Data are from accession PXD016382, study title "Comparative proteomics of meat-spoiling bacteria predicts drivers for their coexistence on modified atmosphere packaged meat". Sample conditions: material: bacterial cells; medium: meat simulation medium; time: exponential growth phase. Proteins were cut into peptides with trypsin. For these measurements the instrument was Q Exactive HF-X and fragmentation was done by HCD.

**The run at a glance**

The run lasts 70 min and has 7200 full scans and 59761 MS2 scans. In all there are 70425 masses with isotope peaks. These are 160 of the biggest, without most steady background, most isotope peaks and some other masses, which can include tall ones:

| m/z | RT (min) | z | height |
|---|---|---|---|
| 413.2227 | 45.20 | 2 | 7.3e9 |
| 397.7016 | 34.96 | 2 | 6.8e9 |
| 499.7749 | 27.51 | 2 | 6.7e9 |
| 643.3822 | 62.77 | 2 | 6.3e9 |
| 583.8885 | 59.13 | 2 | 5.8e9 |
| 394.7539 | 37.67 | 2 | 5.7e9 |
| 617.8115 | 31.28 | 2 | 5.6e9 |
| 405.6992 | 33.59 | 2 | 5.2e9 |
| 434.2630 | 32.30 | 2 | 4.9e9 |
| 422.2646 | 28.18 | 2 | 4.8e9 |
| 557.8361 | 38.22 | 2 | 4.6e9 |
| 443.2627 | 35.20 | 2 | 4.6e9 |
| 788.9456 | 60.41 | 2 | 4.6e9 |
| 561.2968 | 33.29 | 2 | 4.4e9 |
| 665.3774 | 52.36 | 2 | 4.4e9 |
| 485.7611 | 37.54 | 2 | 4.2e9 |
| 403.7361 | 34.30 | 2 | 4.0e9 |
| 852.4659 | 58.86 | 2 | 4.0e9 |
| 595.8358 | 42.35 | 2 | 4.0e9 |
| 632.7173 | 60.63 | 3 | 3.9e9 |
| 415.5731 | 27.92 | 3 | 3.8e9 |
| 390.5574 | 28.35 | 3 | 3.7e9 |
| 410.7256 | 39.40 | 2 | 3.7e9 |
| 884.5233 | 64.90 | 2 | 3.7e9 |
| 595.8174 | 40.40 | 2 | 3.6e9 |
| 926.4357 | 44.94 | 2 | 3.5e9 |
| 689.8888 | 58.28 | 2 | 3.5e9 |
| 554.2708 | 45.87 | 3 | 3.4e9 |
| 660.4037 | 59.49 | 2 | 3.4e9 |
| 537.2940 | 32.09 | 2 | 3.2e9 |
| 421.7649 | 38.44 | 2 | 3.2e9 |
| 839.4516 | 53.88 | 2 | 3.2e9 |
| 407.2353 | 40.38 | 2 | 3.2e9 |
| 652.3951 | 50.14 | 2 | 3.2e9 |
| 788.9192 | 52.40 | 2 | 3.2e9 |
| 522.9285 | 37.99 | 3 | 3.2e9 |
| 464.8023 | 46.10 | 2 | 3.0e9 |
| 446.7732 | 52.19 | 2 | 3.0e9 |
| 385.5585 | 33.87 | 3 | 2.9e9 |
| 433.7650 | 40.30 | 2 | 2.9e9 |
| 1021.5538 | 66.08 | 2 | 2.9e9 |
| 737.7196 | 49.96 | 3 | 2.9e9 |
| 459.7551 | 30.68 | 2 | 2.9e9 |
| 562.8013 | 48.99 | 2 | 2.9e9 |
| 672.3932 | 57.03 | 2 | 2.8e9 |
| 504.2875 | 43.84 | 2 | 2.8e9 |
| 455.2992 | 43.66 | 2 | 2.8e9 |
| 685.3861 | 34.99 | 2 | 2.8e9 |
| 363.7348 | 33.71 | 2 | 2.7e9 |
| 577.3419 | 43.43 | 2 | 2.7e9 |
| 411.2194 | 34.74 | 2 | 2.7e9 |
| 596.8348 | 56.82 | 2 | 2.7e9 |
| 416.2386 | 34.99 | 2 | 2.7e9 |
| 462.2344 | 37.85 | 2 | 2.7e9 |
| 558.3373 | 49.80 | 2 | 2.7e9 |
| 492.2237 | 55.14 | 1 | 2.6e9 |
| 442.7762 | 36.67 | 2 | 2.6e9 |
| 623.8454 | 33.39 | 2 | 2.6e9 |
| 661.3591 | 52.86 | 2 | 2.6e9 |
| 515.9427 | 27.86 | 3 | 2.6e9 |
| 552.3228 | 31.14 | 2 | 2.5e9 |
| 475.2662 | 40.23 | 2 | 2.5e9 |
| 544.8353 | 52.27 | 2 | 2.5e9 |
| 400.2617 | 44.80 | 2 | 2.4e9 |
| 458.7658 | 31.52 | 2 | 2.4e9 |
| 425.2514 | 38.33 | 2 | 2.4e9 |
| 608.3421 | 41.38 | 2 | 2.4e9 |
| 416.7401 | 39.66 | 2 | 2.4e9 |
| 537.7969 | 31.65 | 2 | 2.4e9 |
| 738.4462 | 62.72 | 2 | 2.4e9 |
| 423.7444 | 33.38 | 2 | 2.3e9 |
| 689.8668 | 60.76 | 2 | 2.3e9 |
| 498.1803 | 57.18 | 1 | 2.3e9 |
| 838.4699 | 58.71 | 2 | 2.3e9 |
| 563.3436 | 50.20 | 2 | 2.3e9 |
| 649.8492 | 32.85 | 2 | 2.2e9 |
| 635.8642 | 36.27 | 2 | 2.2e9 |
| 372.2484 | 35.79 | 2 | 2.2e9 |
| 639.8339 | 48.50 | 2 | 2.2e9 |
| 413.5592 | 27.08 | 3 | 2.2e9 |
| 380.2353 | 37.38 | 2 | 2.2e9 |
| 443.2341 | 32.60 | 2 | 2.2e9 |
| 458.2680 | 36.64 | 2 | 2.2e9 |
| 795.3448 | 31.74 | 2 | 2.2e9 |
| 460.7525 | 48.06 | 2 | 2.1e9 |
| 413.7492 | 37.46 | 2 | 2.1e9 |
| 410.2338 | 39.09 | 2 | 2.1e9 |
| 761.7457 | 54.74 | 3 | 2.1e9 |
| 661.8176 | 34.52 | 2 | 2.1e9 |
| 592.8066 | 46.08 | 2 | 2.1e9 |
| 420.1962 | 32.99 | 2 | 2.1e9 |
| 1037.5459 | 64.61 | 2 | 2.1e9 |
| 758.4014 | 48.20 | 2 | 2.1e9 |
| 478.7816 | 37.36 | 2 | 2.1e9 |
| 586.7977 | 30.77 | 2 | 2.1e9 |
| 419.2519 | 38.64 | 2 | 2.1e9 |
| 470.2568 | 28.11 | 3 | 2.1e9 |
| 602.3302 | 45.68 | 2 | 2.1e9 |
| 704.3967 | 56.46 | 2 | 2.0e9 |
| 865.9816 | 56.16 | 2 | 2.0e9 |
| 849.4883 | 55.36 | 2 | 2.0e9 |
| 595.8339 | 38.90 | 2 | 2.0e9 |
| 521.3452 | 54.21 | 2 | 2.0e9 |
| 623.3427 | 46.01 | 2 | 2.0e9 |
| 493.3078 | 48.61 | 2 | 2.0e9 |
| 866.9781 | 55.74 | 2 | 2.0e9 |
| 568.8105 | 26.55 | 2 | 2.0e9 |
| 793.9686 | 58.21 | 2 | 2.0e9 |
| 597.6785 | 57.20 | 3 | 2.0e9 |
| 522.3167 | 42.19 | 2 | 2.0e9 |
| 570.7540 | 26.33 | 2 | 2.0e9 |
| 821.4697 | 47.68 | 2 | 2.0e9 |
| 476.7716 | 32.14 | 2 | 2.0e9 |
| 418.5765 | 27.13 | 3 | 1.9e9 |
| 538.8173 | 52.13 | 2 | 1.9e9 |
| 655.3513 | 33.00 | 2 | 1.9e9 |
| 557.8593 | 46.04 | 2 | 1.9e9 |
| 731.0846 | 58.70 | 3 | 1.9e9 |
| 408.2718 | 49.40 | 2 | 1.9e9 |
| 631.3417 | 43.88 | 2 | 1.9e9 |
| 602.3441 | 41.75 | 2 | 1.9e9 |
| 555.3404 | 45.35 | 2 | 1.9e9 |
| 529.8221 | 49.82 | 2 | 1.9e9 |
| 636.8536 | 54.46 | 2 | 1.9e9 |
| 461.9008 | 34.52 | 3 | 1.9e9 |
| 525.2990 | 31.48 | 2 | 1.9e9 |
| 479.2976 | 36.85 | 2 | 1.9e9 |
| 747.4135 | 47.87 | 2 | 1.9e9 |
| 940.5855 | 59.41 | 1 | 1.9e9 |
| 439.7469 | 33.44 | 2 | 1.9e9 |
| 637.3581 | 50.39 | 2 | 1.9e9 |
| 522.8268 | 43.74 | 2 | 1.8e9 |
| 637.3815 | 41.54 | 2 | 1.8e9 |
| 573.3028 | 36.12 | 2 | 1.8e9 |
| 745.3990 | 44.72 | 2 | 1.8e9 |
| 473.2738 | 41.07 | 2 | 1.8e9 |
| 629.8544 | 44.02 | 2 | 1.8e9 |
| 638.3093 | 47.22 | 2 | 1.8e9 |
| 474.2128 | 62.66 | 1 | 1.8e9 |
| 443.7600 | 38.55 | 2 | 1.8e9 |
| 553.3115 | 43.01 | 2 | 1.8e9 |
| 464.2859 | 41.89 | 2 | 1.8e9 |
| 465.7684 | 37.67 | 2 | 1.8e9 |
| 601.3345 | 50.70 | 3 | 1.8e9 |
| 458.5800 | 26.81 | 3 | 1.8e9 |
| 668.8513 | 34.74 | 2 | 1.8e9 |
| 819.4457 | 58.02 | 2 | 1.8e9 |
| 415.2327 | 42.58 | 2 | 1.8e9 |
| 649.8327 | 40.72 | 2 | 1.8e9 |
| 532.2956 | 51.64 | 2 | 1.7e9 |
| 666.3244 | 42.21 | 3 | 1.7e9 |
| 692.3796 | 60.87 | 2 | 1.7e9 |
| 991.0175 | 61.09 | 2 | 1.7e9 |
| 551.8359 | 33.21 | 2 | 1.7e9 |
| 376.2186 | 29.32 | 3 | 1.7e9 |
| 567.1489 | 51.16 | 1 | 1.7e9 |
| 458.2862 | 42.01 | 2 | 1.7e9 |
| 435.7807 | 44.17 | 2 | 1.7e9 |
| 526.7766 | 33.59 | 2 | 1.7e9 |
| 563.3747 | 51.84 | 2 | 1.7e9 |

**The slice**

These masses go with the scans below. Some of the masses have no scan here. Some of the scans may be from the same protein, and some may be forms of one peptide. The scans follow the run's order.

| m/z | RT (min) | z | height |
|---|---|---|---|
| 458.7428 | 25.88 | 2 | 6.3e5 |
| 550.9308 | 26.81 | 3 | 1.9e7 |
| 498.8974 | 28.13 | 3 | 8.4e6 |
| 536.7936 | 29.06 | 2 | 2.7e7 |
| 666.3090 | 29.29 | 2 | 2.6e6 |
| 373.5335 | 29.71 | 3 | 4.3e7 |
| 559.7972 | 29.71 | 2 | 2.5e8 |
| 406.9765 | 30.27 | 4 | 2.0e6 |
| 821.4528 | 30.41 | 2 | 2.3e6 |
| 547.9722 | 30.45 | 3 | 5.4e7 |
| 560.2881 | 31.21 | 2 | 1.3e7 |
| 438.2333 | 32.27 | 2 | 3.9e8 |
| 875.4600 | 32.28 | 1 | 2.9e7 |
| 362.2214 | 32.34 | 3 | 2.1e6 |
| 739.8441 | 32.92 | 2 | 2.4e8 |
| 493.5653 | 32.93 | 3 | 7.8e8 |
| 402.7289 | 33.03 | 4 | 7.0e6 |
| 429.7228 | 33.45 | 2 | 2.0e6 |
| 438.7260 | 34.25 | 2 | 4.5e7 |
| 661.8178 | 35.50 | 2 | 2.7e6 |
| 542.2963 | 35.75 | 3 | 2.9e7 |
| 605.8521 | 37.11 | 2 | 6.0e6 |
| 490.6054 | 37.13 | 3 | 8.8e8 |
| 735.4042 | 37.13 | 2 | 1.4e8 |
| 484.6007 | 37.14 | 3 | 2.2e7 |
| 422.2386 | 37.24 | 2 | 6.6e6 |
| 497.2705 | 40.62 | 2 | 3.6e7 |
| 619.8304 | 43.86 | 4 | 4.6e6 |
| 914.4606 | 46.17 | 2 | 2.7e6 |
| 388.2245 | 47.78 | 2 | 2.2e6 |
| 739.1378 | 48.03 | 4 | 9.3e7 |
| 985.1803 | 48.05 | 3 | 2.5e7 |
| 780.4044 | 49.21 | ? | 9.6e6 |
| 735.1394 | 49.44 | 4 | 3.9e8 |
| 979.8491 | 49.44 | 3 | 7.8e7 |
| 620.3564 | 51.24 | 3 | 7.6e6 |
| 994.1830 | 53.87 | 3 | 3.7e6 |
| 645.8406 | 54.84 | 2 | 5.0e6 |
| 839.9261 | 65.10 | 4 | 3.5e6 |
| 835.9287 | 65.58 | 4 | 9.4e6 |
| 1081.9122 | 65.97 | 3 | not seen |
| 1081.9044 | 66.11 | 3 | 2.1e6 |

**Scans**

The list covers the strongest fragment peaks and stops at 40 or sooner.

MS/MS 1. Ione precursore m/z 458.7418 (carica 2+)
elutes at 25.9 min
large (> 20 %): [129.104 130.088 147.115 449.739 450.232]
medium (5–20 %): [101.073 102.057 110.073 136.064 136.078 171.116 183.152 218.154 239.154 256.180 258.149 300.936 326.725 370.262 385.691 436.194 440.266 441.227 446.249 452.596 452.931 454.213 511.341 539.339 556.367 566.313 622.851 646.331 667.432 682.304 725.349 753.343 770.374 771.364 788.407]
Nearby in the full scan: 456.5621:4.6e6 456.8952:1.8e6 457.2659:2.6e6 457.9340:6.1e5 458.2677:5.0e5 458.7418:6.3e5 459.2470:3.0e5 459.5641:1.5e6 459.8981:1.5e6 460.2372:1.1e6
Peak identities: 147.12 is y1; 218.15 is y2; 446.25 is y4; 770.37 is b7; 385.69 is b7++; 129.10 is y1-H2O; 130.09 is y1-NH3; 454.21 is b4-NH3; 682.30 is b6-NH3; 753.34 is b7-NH3; 101.07 is a1; 449.74 is precursor-H2O++; 450.23 is precursor-NH3++; 102.06 is immonium E
First choice: QGERPMAK
Match confidence: 98%

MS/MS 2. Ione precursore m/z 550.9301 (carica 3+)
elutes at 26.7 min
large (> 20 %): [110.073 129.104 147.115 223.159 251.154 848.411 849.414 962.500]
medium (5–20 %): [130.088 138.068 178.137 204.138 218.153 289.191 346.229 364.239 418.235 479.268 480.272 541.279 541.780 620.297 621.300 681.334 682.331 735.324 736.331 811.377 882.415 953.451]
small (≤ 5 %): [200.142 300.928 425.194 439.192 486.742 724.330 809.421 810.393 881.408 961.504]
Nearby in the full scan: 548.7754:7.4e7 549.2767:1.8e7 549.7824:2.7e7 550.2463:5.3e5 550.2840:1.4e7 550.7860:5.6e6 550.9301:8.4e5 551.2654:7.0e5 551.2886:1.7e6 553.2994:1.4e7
Peak identities: 147.12 is y1; 204.14 is y2; 439.19 is b7++; 724.33 is b12++; 130.09 is y1-NH3; 110.07 is immonium H
First choice: RYM[+15.9949]GTDHVENIDGK
Match confidence: 60%

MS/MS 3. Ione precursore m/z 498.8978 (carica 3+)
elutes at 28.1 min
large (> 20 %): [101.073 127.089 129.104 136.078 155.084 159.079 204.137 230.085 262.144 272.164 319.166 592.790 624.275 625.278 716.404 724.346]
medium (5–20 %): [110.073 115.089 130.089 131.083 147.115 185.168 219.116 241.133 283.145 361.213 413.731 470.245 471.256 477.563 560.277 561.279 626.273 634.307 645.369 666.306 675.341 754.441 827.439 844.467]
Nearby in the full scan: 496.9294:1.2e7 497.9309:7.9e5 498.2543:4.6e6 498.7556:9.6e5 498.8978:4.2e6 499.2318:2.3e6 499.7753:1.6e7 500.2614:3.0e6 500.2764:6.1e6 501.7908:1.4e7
Peak identities: 147.12 is y1; 204.14 is y2; 319.17 is y3; 675.34 is y6; 592.79 is y11++; 666.31 is y12++; 129.10 is y1-H2O; 130.09 is y1-NH3; 634.31 is y12-CH4SO++; 477.56 is precursor-CH4SO+++; 110.07 is immonium H; 136.08 is immonium Y
First choice: YM[+15.9949]GTDHVENIDGK
Match confidence: 99%
Probably co-isolated: GPQAANVVKD [z=2] - 155.08 is b2; 262.14 is y2; 283.15 is b3; 361.21 is y3; 645.37 is y6; 716.40 is y7; 844.47 is y8

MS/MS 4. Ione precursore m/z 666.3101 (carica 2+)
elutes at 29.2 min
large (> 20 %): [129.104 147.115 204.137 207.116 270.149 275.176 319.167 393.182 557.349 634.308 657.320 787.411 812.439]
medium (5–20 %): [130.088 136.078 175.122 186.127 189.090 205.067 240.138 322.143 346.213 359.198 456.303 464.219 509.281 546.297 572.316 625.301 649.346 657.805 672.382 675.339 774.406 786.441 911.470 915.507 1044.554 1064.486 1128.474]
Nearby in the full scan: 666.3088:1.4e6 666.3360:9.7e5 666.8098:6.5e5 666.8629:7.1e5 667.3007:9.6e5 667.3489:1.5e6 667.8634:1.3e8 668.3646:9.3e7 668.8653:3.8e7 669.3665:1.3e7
Compared with scan 3, this peptide measures about 163.07 Da lighter. The peaks in common include that scan's y1, y2, y3 and y6.
Peak identities: 147.12 is y1; 204.14 is y2; 319.17 is y3; 546.30 is y5; 675.34 is y6; 774.41 is y7; 911.47 is y8; 205.07 is b2; 1128.47 is b10; 129.10 is y1-H2O; 130.09 is y1-NH3; 186.13 is y2-H2O; 657.32 is y6-H2O; 634.31 is precursor-CH4SO++
First choice: M[+15.9949]GTDHVENIDGK
Match confidence: 99%

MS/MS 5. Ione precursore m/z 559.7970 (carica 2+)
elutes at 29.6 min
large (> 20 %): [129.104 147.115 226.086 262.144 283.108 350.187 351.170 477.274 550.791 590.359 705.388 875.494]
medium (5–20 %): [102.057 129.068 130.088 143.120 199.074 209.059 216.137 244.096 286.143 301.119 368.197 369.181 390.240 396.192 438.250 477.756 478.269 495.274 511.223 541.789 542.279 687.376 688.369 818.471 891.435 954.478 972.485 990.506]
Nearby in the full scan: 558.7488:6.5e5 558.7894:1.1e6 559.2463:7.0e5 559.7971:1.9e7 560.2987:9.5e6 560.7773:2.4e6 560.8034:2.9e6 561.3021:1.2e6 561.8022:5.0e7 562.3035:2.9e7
Peak identities: 147.12 is y1; 262.14 is y2; 390.24 is y3; 477.27 is y4; 590.36 is y5; 705.39 is y6; 818.47 is y7; 875.49 is y8; 438.25 is y8++; 495.27 is y9++; 244.10 is b2; 301.12 is b3; 972.49 is b9; 129.10 is y1-H2O; 130.09 is y1-NH3; 687.38 is y6-H2O; 226.09 is b2-H2O; 283.11 is b3-H2O; 396.19 is b4-H2O; 511.22 is b5-H2O; 102.06 is a1; 550.79 is precursor-H2O++; 216.14 is int(SK); 286.14 is int(GID)
First choice: ENGIDLSKDK
Match confidence: 99%

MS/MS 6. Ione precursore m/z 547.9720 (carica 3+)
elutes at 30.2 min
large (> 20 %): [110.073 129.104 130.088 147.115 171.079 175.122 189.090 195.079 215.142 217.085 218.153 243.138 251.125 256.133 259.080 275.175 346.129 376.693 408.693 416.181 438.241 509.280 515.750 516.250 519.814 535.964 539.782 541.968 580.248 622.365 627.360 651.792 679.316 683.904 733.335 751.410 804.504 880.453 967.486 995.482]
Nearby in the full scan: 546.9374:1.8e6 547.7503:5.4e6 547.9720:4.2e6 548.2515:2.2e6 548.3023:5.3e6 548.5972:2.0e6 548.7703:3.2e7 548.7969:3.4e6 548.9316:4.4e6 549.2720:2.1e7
Peak identities: 175.12 is y1; 804.50 is y7; 519.81 is y9++; 627.36 is y11++; 683.90 is y12++; 259.08 is b2-NH3; 541.97 is precursor-H2O+++; 110.07 is immonium H
First choice: QM[+15.9949]ITNPHTISSIKR
Match confidence: 90%
Probably co-isolated: TDEEIAYQK [z=2] - 147.12 is y1; 217.09 is b2; 275.18 is y2; 346.13 is b3; 438.24 is y3; 509.28 is y4; 622.37 is y5; 751.41 is y6; 880.45 is y7; 995.48 is y8

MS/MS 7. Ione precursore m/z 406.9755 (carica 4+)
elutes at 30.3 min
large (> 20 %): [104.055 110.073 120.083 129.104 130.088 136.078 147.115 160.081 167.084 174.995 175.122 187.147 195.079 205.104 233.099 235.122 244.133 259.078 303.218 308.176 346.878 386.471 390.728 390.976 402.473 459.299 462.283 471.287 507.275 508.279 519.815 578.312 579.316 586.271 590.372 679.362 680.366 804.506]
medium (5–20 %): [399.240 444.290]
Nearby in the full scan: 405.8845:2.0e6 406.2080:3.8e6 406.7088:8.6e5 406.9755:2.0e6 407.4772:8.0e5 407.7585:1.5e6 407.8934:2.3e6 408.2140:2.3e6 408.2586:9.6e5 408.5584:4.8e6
Compared with scan 6, this peptide measures about 17.02 Da lighter. The peaks in common include scan 6's y1, y7 and y9++.
Peak identities: 175.12 is y1; 303.22 is y2; 590.37 is y5; 804.51 is y7; 471.29 is y8++; 519.82 is y9++; 346.88 is y9+++; 259.08 is b2; 462.28 is y8-H2O++; 195.08 is b2-CH4SO; 390.98 is precursor-CH4SO++++; 402.47 is precursor-H2O++++; 104.06 is immonium M; 110.07 is immonium H
First choice: [-17.0265]-QM[+15.9949]ITNPHTISSIKR
Match confidence: 99%

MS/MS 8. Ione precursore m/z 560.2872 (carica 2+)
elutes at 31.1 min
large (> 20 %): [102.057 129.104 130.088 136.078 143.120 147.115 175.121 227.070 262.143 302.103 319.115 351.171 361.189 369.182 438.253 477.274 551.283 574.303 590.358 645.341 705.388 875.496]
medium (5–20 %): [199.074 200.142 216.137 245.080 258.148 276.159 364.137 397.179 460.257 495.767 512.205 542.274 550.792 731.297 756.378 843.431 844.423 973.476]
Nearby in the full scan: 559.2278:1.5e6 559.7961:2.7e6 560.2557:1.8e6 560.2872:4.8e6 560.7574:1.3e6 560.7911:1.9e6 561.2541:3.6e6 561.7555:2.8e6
Relative to scan 5, the neutral mass is about 0.98 Da heavier. The peaks in common include scan 5's y1, y2, y4, y5, y6, y8 and y8++. Shifted by that mass, divided by the ion's charge: that scan's b2 to 245.08, b3 to 302.10, y9++ to 495.77.
Peak identities: 147.12 is y1; 262.14 is y2; 477.27 is y4; 590.36 is y5; 705.39 is y6; 875.50 is y8; 438.25 is y8++; 495.77 is y9++; 245.08 is b2; 302.10 is b3; 129.10 is y1-H2O; 130.09 is y1-NH3; 227.07 is b2-H2O; 397.18 is b4-H2O; 512.21 is b5-H2O; 102.06 is a1; 551.28 is precursor-H2O++; 216.14 is int(SK)
First choice: EN[+0.9840]GIDLSKDK
Match confidence: 99%

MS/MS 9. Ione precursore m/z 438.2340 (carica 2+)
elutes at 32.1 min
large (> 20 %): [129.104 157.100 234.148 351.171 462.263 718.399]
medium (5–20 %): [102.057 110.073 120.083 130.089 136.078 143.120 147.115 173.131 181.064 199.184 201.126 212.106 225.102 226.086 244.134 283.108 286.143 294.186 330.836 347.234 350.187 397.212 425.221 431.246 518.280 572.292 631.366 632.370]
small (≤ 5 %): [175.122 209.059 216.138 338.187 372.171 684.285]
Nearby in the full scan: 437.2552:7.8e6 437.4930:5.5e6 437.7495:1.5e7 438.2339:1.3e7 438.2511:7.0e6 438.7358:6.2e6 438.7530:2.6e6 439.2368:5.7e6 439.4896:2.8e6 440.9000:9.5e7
Against scan 5, this peptide measures about 243.13 Da lighter. The peaks in common include scan 5's y1. Shifted by that mass: that scan's y4 to 234.15 (y2 here), y5 to 347.23 (y3 here), y6 to 462.26 (y4 here), y8 to 632.37 (y6 here).
Peak identities: 147.12 is y1; 234.15 is y2; 347.23 is y3; 462.26 is y4; 632.37 is y6; 129.10 is y1-H2O; 130.09 is y1-NH3; 216.14 is y2-H2O; 226.09 is b2-H2O; 283.11 is b3-H2O; 102.06 is a1; 286.14 is int(GID)
First choice: ENGIDLSK
Match confidence: 99%

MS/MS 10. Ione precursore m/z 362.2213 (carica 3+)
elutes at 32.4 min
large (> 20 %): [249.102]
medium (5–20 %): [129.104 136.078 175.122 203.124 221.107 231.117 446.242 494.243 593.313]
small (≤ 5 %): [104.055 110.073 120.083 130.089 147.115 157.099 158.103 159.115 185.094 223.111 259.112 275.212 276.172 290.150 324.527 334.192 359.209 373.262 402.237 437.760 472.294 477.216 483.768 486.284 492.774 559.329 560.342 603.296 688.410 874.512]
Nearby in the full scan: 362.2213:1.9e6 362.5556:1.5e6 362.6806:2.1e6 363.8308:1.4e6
Peak identities: 147.12 is y1; 275.21 is y2; 560.34 is y5; 688.41 is y6; 874.51 is y8; 437.76 is y8++; 486.28 is y9++; 324.53 is y9+++; 129.10 is y1-H2O; 130.09 is y1-NH3
First choice: IPSVQDAVKK
Match confidence: 90%

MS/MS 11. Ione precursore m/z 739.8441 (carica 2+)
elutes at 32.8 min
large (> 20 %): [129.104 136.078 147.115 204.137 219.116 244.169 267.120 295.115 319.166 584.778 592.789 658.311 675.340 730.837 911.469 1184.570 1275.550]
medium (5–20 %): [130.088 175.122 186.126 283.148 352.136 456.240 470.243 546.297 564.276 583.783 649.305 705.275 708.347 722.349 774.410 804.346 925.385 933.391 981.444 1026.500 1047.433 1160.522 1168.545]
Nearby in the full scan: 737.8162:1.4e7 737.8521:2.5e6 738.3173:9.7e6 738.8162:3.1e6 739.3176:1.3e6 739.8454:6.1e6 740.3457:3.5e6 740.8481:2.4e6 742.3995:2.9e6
Relative to scan 3, this peptide measures about 16.00 Da lighter. The peaks in common include scan 3's y1, y2, y3, y6 and y11++. Moved by the same mass, divided by the ion's charge: scan 3's y12++ to 658.31.
Peak identities: 147.12 is y1; 204.14 is y2; 319.17 is y3; 546.30 is y5; 675.34 is y6; 774.41 is y7; 911.47 is y8; 456.24 is y8++; 1026.50 is y9; 564.28 is y10++; 1184.57 is y11; 592.79 is y11++; 658.31 is y12++; 295.12 is b2; 352.14 is b3; 705.28 is b6; 804.35 is b7; 933.39 is b8; 1047.43 is b9; 1160.52 is b10; 1275.55 is b11; 129.10 is y1-H2O; 130.09 is y1-NH3; 186.13 is y2-H2O; 583.78 is y11-H2O++; 649.31 is y12-H2O++; 267.12 is a2; 730.84 is precursor-H2O++; 136.08 is immonium Y
First choice: YMGTDHVENIDGK
Match confidence: 99%

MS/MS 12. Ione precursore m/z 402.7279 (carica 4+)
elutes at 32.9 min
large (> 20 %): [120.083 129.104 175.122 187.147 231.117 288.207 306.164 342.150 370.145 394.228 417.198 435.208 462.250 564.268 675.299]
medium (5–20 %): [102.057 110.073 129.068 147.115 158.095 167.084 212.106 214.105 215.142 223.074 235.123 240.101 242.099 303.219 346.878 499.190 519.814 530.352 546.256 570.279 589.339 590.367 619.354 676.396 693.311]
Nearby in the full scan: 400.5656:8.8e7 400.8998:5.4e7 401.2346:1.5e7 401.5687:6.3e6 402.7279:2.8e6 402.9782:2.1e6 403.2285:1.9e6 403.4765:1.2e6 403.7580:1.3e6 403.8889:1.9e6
Peak identities: 175.12 is y1; 303.22 is y2; 590.37 is y5; 519.81 is y9++; 346.88 is y9+++; 570.28 is b5; 158.10 is y1-NH3; 242.10 is b2-H2O; 110.07 is immonium H
First choice: QMIT[-18.0106]NPHTISSIKR
Match confidence: 30%
Other contenders: QMITNPHT[-18.0106]ISSIKR (confidence 5%)
Positional isomers that this scan does not fully resolve.

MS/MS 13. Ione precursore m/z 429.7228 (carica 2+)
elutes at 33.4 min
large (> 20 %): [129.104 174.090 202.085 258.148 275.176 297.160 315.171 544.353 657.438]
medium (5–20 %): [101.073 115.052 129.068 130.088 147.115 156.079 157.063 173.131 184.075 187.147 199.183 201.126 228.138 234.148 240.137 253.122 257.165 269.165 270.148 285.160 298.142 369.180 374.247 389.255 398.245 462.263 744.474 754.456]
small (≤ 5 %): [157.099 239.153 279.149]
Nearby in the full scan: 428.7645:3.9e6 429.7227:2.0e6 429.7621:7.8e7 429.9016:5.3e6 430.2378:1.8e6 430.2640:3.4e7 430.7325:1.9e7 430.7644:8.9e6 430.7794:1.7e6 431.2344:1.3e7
Peak identities: 147.12 is y1; 234.15 is y2; 462.26 is y4; 130.09 is y1-NH3
First choice: EN[-17.0265]GIDLSK
Match confidence: 35%

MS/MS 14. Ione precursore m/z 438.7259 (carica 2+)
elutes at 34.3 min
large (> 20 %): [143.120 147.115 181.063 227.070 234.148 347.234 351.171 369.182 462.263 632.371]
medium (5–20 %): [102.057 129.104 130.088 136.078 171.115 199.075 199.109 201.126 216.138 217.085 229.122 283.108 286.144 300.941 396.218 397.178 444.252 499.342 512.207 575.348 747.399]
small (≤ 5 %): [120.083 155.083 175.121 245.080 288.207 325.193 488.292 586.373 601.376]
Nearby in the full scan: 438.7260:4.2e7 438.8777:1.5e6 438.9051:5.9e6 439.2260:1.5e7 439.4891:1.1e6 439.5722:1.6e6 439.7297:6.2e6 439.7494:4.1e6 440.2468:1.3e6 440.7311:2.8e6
Against scan 9, this peptide measures about 0.98 Da heavier. Shared peaks include that scan's y1, y2, y3, y4 and y6.
Peak identities: 147.12 is y1; 234.15 is y2; 347.23 is y3; 462.26 is y4; 575.35 is y5; 632.37 is y6; 747.40 is y7; 245.08 is b2; 129.10 is y1-H2O; 130.09 is y1-NH3; 216.14 is y2-H2O; 444.25 is y4-H2O; 227.07 is b2-H2O; 397.18 is b4-H2O; 512.21 is b5-H2O; 102.06 is a1; 217.09 is a2; 143.12 is int(GI-CO); 171.12 is int(GI); 201.13 is int(LS); 229.12 is int(ID); 286.14 is int(N[+0.9840]GI)
First choice: EN[+0.9840]GIDLSK
Match confidence: 99%

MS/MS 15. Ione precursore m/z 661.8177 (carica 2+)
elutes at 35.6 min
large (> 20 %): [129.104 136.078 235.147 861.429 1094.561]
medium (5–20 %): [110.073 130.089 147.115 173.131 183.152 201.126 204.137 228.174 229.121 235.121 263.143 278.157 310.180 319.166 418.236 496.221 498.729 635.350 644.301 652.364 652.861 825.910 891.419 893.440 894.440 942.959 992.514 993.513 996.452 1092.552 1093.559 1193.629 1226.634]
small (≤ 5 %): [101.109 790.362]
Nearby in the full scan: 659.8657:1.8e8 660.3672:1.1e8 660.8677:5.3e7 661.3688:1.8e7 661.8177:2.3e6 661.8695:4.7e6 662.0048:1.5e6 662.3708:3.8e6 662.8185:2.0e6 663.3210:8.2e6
Peak identities: 790.36 is y6; 891.42 is y7
First choice: SSSGLTDEEIER
Match confidence: 60%

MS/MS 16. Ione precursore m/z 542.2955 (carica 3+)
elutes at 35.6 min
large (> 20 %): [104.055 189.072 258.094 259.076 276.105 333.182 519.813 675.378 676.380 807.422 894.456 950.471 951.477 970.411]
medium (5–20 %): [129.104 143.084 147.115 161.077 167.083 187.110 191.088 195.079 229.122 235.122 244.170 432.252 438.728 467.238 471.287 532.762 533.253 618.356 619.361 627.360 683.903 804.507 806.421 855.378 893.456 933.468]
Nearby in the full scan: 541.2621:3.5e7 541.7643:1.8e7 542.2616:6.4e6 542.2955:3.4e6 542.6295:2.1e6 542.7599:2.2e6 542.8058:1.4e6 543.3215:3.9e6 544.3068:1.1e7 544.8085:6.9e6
The same neutral mass as scan 7, in a different charge state, but 5 min later. The peaks in common include that scan's b2, y7, y8++ and y9++.
Peak identities: 804.51 is y7; 471.29 is y8++; 519.81 is y9++; 627.36 is y11++; 683.90 is y12++; 259.08 is b2; 618.36 is y11-H2O++; 195.08 is b2-CH4SO; 104.06 is immonium M
First choice: [-17.0265]-QM[+15.9949]ITNPHTISSIKR
Match confidence: 90%
Probably co-isolated: MGSMGSVVGEK [z=2] - 147.12 is y1; 189.07 is b2; 276.11 is b3; 333.18 is y3; 432.25 is y4; 675.38 is y7; 806.42 is y8; 893.46 is y9; 950.47 is y10

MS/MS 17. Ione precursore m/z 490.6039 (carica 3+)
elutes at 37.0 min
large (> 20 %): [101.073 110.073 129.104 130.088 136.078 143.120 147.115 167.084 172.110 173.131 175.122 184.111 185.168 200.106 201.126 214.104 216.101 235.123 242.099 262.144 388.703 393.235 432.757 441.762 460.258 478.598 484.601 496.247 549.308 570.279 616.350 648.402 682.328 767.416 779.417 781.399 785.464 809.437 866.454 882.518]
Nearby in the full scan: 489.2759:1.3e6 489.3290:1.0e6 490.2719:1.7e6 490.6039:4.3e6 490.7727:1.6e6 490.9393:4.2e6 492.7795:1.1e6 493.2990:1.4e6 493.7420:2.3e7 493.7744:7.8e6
Peak identities: 147.12 is y1; 648.40 is y6; 785.46 is y7; 393.24 is y7++; 882.52 is y8; 441.76 is y8++; 549.31 is y10++; 129.10 is y1-H2O; 130.09 is y1-NH3; 432.76 is y8-H2O++; 242.10 is b2-H2O; 570.28 is b5-H2O; 101.07 is a1; 484.60 is precursor-H2O+++; 110.07 is immonium H
First choice: QMITNPHTISSIK
Match confidence: 90%

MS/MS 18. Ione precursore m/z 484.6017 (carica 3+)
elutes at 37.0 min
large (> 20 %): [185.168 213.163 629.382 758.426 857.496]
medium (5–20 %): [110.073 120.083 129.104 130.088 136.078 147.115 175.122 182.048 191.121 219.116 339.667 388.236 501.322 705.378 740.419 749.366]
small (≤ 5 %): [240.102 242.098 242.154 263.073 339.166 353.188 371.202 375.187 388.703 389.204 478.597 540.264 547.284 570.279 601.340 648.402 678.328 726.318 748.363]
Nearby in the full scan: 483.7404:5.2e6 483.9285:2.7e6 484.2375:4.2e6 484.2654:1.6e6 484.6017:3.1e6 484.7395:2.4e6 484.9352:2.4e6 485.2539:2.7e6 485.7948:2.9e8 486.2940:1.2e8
Peak identities: none made
First choice: unassigned

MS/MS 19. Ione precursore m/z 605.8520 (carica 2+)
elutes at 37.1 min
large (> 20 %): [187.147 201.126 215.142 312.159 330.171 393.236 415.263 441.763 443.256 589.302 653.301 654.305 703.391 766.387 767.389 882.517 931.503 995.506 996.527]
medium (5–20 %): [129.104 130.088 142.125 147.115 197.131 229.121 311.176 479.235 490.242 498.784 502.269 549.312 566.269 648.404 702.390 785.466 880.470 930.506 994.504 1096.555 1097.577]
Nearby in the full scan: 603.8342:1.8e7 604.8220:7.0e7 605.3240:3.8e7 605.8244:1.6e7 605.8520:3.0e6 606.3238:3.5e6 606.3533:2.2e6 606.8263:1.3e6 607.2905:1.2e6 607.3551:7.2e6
Compared with scan 17, this peptide measures about 259.10 Da lighter. The two peak together, so the shorter may have broken off the longer in the ion source. Recurring here: that scan's y1, y6, y7, y7++, y8, y8++ and y10++.
Peak identities: 147.12 is y1; 648.40 is y6; 785.47 is y7; 393.24 is y7++; 882.52 is y8; 441.76 is y8++; 498.78 is y9++; 549.31 is y10++; 215.14 is b2; 129.10 is y1-H2O; 130.09 is y1-NH3; 197.13 is b2-H2O; 311.18 is b3-H2O; 312.16 is b3-NH3; 187.15 is a2
First choice: ITNPHTISSIK
Match confidence: 99%

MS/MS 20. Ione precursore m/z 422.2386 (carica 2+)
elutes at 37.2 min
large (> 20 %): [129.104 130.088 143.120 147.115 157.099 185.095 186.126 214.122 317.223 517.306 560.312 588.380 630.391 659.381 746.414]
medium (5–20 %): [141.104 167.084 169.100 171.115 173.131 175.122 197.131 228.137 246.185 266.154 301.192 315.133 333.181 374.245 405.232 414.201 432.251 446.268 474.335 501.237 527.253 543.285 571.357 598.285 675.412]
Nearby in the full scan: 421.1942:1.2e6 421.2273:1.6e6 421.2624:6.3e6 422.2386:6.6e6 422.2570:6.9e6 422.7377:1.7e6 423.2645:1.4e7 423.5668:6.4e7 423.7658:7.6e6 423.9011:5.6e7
Peak identities: 147.12 is y1; 246.19 is y2; 317.22 is y3; 432.25 is y4; 560.31 is y5; 659.38 is y6; 746.41 is y7; 185.10 is b2; 527.25 is b5; 129.10 is y1-H2O; 130.09 is y1-NH3; 543.29 is y5-NH3; 167.08 is b2-H2O; 266.15 is b3-H2O; 157.10 is a2; 143.12 is int(AV-CO); 171.12 is int(AV); 228.14 is int(VQ); 315.13 is int(QDA); 414.20 is int(VQDA)
First choice: PSVQDAVK
Match confidence: 99%

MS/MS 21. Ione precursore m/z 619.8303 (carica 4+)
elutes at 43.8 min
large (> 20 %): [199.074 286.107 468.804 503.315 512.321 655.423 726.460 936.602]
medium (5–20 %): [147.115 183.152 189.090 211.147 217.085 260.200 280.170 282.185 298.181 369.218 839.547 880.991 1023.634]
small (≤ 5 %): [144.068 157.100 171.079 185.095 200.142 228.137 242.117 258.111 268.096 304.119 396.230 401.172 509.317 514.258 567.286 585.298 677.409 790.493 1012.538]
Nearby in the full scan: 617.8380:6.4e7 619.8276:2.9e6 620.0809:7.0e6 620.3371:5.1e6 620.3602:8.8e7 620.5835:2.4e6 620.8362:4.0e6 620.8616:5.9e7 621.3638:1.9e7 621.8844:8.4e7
Peak identities: none made
First choice: no confident match

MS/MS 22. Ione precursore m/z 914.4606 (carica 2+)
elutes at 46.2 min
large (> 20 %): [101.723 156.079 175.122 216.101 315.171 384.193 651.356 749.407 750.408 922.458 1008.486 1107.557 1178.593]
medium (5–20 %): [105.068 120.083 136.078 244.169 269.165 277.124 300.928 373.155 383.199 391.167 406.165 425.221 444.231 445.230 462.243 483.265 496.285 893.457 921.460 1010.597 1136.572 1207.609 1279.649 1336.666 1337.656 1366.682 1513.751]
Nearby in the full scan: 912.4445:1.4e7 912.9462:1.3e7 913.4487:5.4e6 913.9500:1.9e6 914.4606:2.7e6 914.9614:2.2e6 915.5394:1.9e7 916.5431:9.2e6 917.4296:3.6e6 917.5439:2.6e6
Peak identities: 156.08 is y1; 269.17 is y2; 384.19 is y3; 483.27 is y4; 651.36 is y6; 893.46 is y8; 1008.49 is y9; 1107.56 is y10; 1178.59 is y11; 1279.65 is y12; 1366.68 is y13; 1513.75 is y14; 216.10 is b2; 315.17 is b3; 462.24 is b4; 444.23 is b4-H2O; 383.20 is int(PAVD); 496.29 is int(PAVDI); 120.08 is immonium F
First choice: SQVFSTAVDNQPAVDIH
Match confidence: 99%

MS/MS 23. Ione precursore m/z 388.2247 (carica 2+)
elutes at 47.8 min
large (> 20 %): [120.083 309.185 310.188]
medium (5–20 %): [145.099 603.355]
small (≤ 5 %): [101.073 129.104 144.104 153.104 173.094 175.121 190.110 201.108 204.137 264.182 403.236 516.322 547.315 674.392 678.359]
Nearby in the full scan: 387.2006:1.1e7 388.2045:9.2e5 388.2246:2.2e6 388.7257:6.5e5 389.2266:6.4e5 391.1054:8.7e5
Peak identities: 175.12 is y1; 403.24 is y3; 516.32 is y4; 603.36 is y5; 674.39 is y6; 173.09 is b2; 145.10 is a2
First choice: TASLVER
Match confidence: 90%

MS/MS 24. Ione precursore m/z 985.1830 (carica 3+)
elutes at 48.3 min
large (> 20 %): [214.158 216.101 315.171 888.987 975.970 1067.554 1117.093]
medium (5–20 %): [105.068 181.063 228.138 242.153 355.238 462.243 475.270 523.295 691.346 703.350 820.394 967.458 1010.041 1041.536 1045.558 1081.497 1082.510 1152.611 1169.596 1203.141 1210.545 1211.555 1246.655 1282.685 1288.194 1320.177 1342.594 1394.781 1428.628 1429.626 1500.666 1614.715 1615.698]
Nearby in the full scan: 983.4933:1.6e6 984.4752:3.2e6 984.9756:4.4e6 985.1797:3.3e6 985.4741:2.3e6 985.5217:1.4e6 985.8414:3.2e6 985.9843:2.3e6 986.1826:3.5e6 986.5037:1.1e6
Compared with scan 22, this peptide measures about 1125.62 Da heavier. Recurring here: that scan's b2, b3 and b4. Moved by the same mass: that scan's y2 to 1394.78 (y12 here).
Peak identities: 1045.56 is y9; 1394.78 is y12; 888.99 is y16++; 1010.04 is y18++; 1067.55 is y19++; 1117.09 is y20++; 1152.61 is y21++; 1203.14 is y22++; 1320.18 is y24++; 216.10 is b2; 315.17 is b3; 462.24 is b4; 1246.66 is b23++; 1288.19 is y24-CH4SO++; 703.35 is b7-H2O; 214.16 is int(LQ-CO); 228.14 is int(QV); 242.15 is int(LQ)
First choice: SQVFSTAVDNQPAVDIHVLQGERPM[+15.9949]AK
Match confidence: 90%

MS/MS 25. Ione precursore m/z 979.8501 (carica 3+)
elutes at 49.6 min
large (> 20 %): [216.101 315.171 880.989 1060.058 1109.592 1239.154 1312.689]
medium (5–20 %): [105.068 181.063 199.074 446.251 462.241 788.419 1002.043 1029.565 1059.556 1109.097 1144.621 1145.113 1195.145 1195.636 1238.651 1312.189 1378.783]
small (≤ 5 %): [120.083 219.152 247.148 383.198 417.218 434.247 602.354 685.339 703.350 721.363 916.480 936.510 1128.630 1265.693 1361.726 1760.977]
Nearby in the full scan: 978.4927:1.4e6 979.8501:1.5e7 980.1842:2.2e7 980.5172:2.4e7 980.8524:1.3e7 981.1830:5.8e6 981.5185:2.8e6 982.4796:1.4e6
Against scan 24, the neutral mass is about 16.00 Da lighter. Recurring here: that scan's b2, b3 and b4. Moved by the same mass, divided by the ion's charge: that scan's y9 to 1029.57, y12 to 1378.78, y16++ to 880.99, y18++ to 1002.04, y19++ to 1059.56.
Peak identities: 446.25 is y4; 602.35 is y5; 788.42 is y7; 916.48 is y8; 1029.57 is y9; 1128.63 is y10; 1265.69 is y11; 1378.78 is y12; 1760.98 is y16; 880.99 is y16++; 1002.04 is y18++; 1059.56 is y19++; 1109.10 is y20++; 1144.62 is y21++; 1195.15 is y22++; 1238.65 is y23++; 1312.19 is y24++; 1361.73 is y25++; 216.10 is b2; 315.17 is b3; 462.24 is b4; 721.36 is b7; 936.51 is y17-NH3++; 199.07 is b2-NH3; 703.35 is b7-H2O; 434.25 is a4; 219.15 is int(VF-CO); 247.15 is int(VF); 383.20 is int(PAVD); 120.08 is immonium F; 1060.06 is y19++ iso1; 1109.59 is y20++ iso1; 1239.15 is y23++ iso1; 1312.69 is y24++ iso1
First choice: SQVFSTAVDNQPAVDIHVLQGERPMAK
Match confidence: 99%

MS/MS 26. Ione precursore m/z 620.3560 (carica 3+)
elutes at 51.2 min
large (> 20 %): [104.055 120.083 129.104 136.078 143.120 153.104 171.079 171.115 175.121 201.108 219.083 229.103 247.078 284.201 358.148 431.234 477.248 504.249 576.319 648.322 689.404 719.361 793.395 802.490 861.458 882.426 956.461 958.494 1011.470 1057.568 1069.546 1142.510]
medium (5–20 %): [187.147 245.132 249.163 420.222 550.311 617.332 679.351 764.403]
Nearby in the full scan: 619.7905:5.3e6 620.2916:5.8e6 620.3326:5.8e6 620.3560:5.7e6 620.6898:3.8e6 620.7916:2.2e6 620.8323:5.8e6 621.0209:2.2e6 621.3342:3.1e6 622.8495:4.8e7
Peak identities: 175.12 is y1; 420.22 is y4; 477.25 is y5; 576.32 is y6; 689.40 is y7; 802.49 is y8; 958.49 is b9; 1057.57 is b10
First choice: KLSASDIDQVILVGGSTR
Match confidence: 90%

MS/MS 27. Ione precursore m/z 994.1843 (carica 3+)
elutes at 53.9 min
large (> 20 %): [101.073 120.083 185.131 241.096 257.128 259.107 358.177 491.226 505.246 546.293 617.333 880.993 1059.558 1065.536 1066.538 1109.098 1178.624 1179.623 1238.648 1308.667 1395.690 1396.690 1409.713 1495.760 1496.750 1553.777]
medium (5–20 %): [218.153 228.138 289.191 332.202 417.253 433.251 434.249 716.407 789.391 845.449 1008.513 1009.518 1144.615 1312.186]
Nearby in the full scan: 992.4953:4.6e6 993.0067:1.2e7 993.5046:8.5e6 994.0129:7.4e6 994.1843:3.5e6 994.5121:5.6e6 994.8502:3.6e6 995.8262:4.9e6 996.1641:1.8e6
Peak identities: 218.15 is y2; 880.99 is y16++; 1059.56 is y19++; 1109.10 is y20++; 1144.62 is y21++; 1238.65 is y23++; 1312.19 is y24++; 259.11 is b2; 358.18 is b3; 505.25 is b4; 241.10 is b2-H2O; 101.07 is immonium Q; 120.08 is immonium F
First choice: [+43.0058]-SQVFSTAVDNQPAVDIHVLQGERPMAK
Match confidence: 40%

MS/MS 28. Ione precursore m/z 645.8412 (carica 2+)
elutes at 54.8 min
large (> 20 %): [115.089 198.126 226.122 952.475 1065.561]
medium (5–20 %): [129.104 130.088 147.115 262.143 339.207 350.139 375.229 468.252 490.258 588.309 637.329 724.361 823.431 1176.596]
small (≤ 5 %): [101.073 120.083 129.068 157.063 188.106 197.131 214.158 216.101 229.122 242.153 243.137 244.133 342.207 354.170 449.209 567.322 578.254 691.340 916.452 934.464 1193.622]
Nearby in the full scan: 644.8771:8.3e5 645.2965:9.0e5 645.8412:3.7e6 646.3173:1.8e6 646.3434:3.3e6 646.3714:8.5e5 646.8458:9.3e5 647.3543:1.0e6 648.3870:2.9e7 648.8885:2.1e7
Peak identities: 147.12 is y1; 262.14 is y2; 375.23 is y3; 490.26 is y4; 637.33 is y5; 724.36 is y6; 823.43 is y7; 952.48 is y8; 1065.56 is y9; 1193.62 is y10; 226.12 is b2; 339.21 is b3; 468.25 is b4; 567.32 is b5; 916.45 is b8; 129.10 is y1-H2O; 130.09 is y1-NH3; 244.13 is y2-H2O; 354.17 is y6-NH3++; 934.46 is y8-H2O; 1176.60 is y10-NH3; 588.31 is y10-H2O++; 198.13 is a2; 214.16 is int(QI-CO); 229.12 is int(EV); 242.15 is int(QI); 243.14 is int(IE); 342.21 is int(IEV); 350.14 is int(SFD); 449.21 is int(VSFD); 101.07 is immonium Q; 120.08 is immonium F
First choice: PQIEVSFDIDK
Match confidence: 99%

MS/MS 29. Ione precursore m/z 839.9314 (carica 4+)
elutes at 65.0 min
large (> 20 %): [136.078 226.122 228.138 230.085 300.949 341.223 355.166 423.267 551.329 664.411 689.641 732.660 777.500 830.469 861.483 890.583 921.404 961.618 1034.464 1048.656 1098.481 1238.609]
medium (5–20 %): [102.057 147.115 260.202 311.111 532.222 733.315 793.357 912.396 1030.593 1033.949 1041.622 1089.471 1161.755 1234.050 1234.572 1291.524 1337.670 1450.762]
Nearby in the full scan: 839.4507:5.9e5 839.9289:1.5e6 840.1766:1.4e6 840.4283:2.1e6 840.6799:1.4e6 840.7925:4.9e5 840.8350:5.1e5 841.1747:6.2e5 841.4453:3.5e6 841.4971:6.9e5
Peak identities: 147.12 is y1; 260.20 is y2; 423.27 is y3; 551.33 is y4; 664.41 is y5; 777.50 is y6; 890.58 is y7; 961.62 is y8; 1048.66 is y9; 1161.76 is y10; 311.11 is b2; 532.22 is b9++; 921.40 is b16++; 1033.95 is b18++; 689.64 is b18+++; 1098.48 is b19++; 732.66 is b19+++; 1234.05 is b22++; 912.40 is b16-H2O++; 1089.47 is b19-H2O++; 226.12 is int(PQ); 228.14 is int(NI); 355.17 is int(PQE); 102.06 is immonium E; 136.08 is immonium Y
First choice: YM[+15.9949]GTDHVENIDGKDYSPQEISAIILQYLK
Match confidence: 90%

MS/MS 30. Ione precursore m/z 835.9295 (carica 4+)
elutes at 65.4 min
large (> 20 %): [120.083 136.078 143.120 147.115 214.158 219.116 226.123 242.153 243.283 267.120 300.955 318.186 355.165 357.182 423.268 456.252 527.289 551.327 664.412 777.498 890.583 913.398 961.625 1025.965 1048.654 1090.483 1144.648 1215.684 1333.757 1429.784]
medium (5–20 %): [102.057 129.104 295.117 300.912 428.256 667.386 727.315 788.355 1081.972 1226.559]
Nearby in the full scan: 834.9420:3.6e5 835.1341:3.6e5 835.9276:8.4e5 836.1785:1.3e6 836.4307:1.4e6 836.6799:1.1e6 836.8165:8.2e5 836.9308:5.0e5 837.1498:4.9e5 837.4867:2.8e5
Against scan 29, this peptide measures about 16.01 Da lighter. Shared peaks include scan 29's y1, y3, y4, y5, y6, y7, y8 and y9. Moved by the same mass, divided by the ion's charge: scan 29's b16++ to 913.40, b18++ to 1025.97, b19++ to 1090.48.
Peak identities: 147.12 is y1; 423.27 is y3; 551.33 is y4; 664.41 is y5; 777.50 is y6; 890.58 is y7; 961.63 is y8; 1048.65 is y9; 295.12 is b2; 788.36 is b14++; 913.40 is b16++; 1025.97 is b18++; 1090.48 is b19++; 129.10 is y1-H2O; 1081.97 is b19-NH3++; 267.12 is a2; 214.16 is int(LQ-CO); 226.12 is int(PQ); 242.15 is int(LQ); 355.17 is int(PQE); 357.18 is int(ENI); 456.25 is int(VENI); 102.06 is immonium E; 136.08 is immonium Y
First choice: YMGTDHVENIDGKDYSPQEISAIILQYLK
Match confidence: 90%

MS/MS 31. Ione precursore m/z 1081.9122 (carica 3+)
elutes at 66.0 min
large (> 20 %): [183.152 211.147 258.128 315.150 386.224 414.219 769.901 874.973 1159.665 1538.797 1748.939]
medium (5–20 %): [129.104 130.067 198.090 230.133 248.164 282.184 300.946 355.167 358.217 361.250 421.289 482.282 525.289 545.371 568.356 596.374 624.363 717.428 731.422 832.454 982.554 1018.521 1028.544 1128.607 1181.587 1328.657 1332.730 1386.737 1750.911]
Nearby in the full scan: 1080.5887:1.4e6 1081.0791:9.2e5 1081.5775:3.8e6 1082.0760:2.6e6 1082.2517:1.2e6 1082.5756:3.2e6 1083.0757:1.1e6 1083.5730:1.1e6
Peak identities: 982.55 is y8; 1028.54 is y19++; 1128.61 is y21++; 1386.74 is y26++; 355.17 is b4-H2O
First choice: DLSGVSSTQISLPFITAGSN[+0.9840]GPMHLEITLTR
Match confidence: 30%

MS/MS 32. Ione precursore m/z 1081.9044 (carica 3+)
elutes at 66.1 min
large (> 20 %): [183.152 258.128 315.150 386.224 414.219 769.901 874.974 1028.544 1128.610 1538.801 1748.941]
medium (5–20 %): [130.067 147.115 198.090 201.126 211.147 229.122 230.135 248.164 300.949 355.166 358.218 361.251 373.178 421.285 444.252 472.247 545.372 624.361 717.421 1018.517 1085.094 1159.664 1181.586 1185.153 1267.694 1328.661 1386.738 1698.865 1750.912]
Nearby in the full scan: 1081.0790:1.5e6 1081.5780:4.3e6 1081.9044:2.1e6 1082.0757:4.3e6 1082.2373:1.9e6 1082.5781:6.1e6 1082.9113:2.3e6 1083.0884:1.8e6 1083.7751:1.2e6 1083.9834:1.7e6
Peak identities: 1267.69 is y11; 1698.87 is y16; 1028.54 is y19++; 1085.09 is y20++; 1128.61 is y21++; 1185.15 is y22++; 1386.74 is y26++; 229.12 is b2; 373.18 is b4; 472.25 is b5; 355.17 is b4-H2O; 201.13 is a2; 444.25 is a5; 358.22 is int(LPF)
First choice: DLSGVSSTQISLPFITAGSN[+0.9840]GPMHLEITLTR
Match confidence: 80%

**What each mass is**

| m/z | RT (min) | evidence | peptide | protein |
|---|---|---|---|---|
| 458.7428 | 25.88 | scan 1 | QGERPMAK | dnaK |
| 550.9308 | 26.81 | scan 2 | RYM[+15.9949]GTDHVENIDGK (uncertain) | dnaK, if the peptide is right |
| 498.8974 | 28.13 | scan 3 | YM[+15.9949]GTDHVENIDGK | dnaK |
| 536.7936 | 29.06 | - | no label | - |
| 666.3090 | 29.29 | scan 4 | M[+15.9949]GTDHVENIDGK | dnaK |
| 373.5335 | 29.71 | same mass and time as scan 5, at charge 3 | ENGIDLSKDK | dnaK |
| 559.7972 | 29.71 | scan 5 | ENGIDLSKDK | dnaK |
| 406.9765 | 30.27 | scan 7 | [-17.0265]-QM[+15.9949]ITNPHTISSIKR | dnaK |
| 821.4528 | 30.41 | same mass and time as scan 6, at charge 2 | QM[+15.9949]ITNPHTISSIKR | dnaK |
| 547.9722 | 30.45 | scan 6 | QM[+15.9949]ITNPHTISSIKR | dnaK |
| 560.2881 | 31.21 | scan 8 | EN[+0.9840]GIDLSKDK | dnaK |
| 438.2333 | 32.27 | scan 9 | ENGIDLSK | dnaK |
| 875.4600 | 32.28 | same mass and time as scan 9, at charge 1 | ENGIDLSK | dnaK |
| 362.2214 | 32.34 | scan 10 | IPSVQDAVKK | dnaK |
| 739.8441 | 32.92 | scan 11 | YMGTDHVENIDGK | dnaK |
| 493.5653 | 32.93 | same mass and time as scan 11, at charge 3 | YMGTDHVENIDGK | dnaK |
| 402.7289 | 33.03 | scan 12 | QMIT[-18.0106]NPHTISSIKR (only a guess) | dnaK, if the peptide is right |
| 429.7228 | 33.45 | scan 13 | EN[-17.0265]GIDLSK (only a guess) | dnaK, if the peptide is right |
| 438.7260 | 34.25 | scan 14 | EN[+0.9840]GIDLSK | dnaK |
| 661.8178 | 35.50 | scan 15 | SSSGLTDEEIER (uncertain) | dnaK, if the peptide is right |
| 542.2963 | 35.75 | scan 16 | [-17.0265]-QM[+15.9949]ITNPHTISSIKR | dnaK |
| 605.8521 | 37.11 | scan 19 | ITNPHTISSIK | dnaK |
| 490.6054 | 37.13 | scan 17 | QMITNPHTISSIK | dnaK |
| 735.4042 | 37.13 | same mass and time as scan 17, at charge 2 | QMITNPHTISSIK | dnaK |
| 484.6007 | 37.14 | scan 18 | no label | - |
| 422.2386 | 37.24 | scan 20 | PSVQDAVK | dnaK |
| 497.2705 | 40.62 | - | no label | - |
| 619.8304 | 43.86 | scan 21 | no label | - |
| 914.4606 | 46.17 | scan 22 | SQVFSTAVDNQPAVDIH | dnaK |
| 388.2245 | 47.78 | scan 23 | TASLVER | dnaK |
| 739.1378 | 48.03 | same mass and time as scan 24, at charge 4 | SQVFSTAVDNQPAVDIHVLQGERPM[+15.9949]AK | dnaK |
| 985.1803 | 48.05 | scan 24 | SQVFSTAVDNQPAVDIHVLQGERPM[+15.9949]AK | dnaK |
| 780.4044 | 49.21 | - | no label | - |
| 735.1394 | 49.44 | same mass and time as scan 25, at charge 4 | SQVFSTAVDNQPAVDIHVLQGERPMAK | dnaK |
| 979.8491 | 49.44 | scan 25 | SQVFSTAVDNQPAVDIHVLQGERPMAK | dnaK |
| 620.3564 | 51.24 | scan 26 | KLSASDIDQVILVGGSTR | dnaK |
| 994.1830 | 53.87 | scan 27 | [+43.0058]-SQVFSTAVDNQPAVDIHVLQGERPMAK (only a guess) | dnaK, if the peptide is right |
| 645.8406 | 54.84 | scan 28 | PQIEVSFDIDK | dnaK |
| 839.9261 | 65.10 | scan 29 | YM[+15.9949]GTDHVENIDGKDYSPQEISAIILQYLK | dnaK |
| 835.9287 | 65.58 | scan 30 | YMGTDHVENIDGKDYSPQEISAIILQYLK | dnaK |
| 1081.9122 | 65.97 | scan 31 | DLSGVSSTQISLPFITAGSN[+0.9840]GPMHLEITLTR (only a guess) | dnaK, if the peptide is right |
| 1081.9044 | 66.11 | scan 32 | DLSGVSSTQISLPFITAGSN[+0.9840]GPMHLEITLTR (uncertain) | dnaK, if the peptide is right |

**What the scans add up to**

- Scans 1, 3, 4, 5, 6, 7, 8, 9, 10, 11, 14, 16, 17, 19, 20, 22, 23, 24, 25, 26, 28, 29 and 30: 16 peptides of Chaperone protein DnaK (dnaK, A0A1D2KP24). These scans cover residues 56-98, 217-226, 279-285, 298-325, 393-419 and 440-450 of its 612 residues. Scans 2, 12, 13, 15, 27, 31 and 32 may belong here too.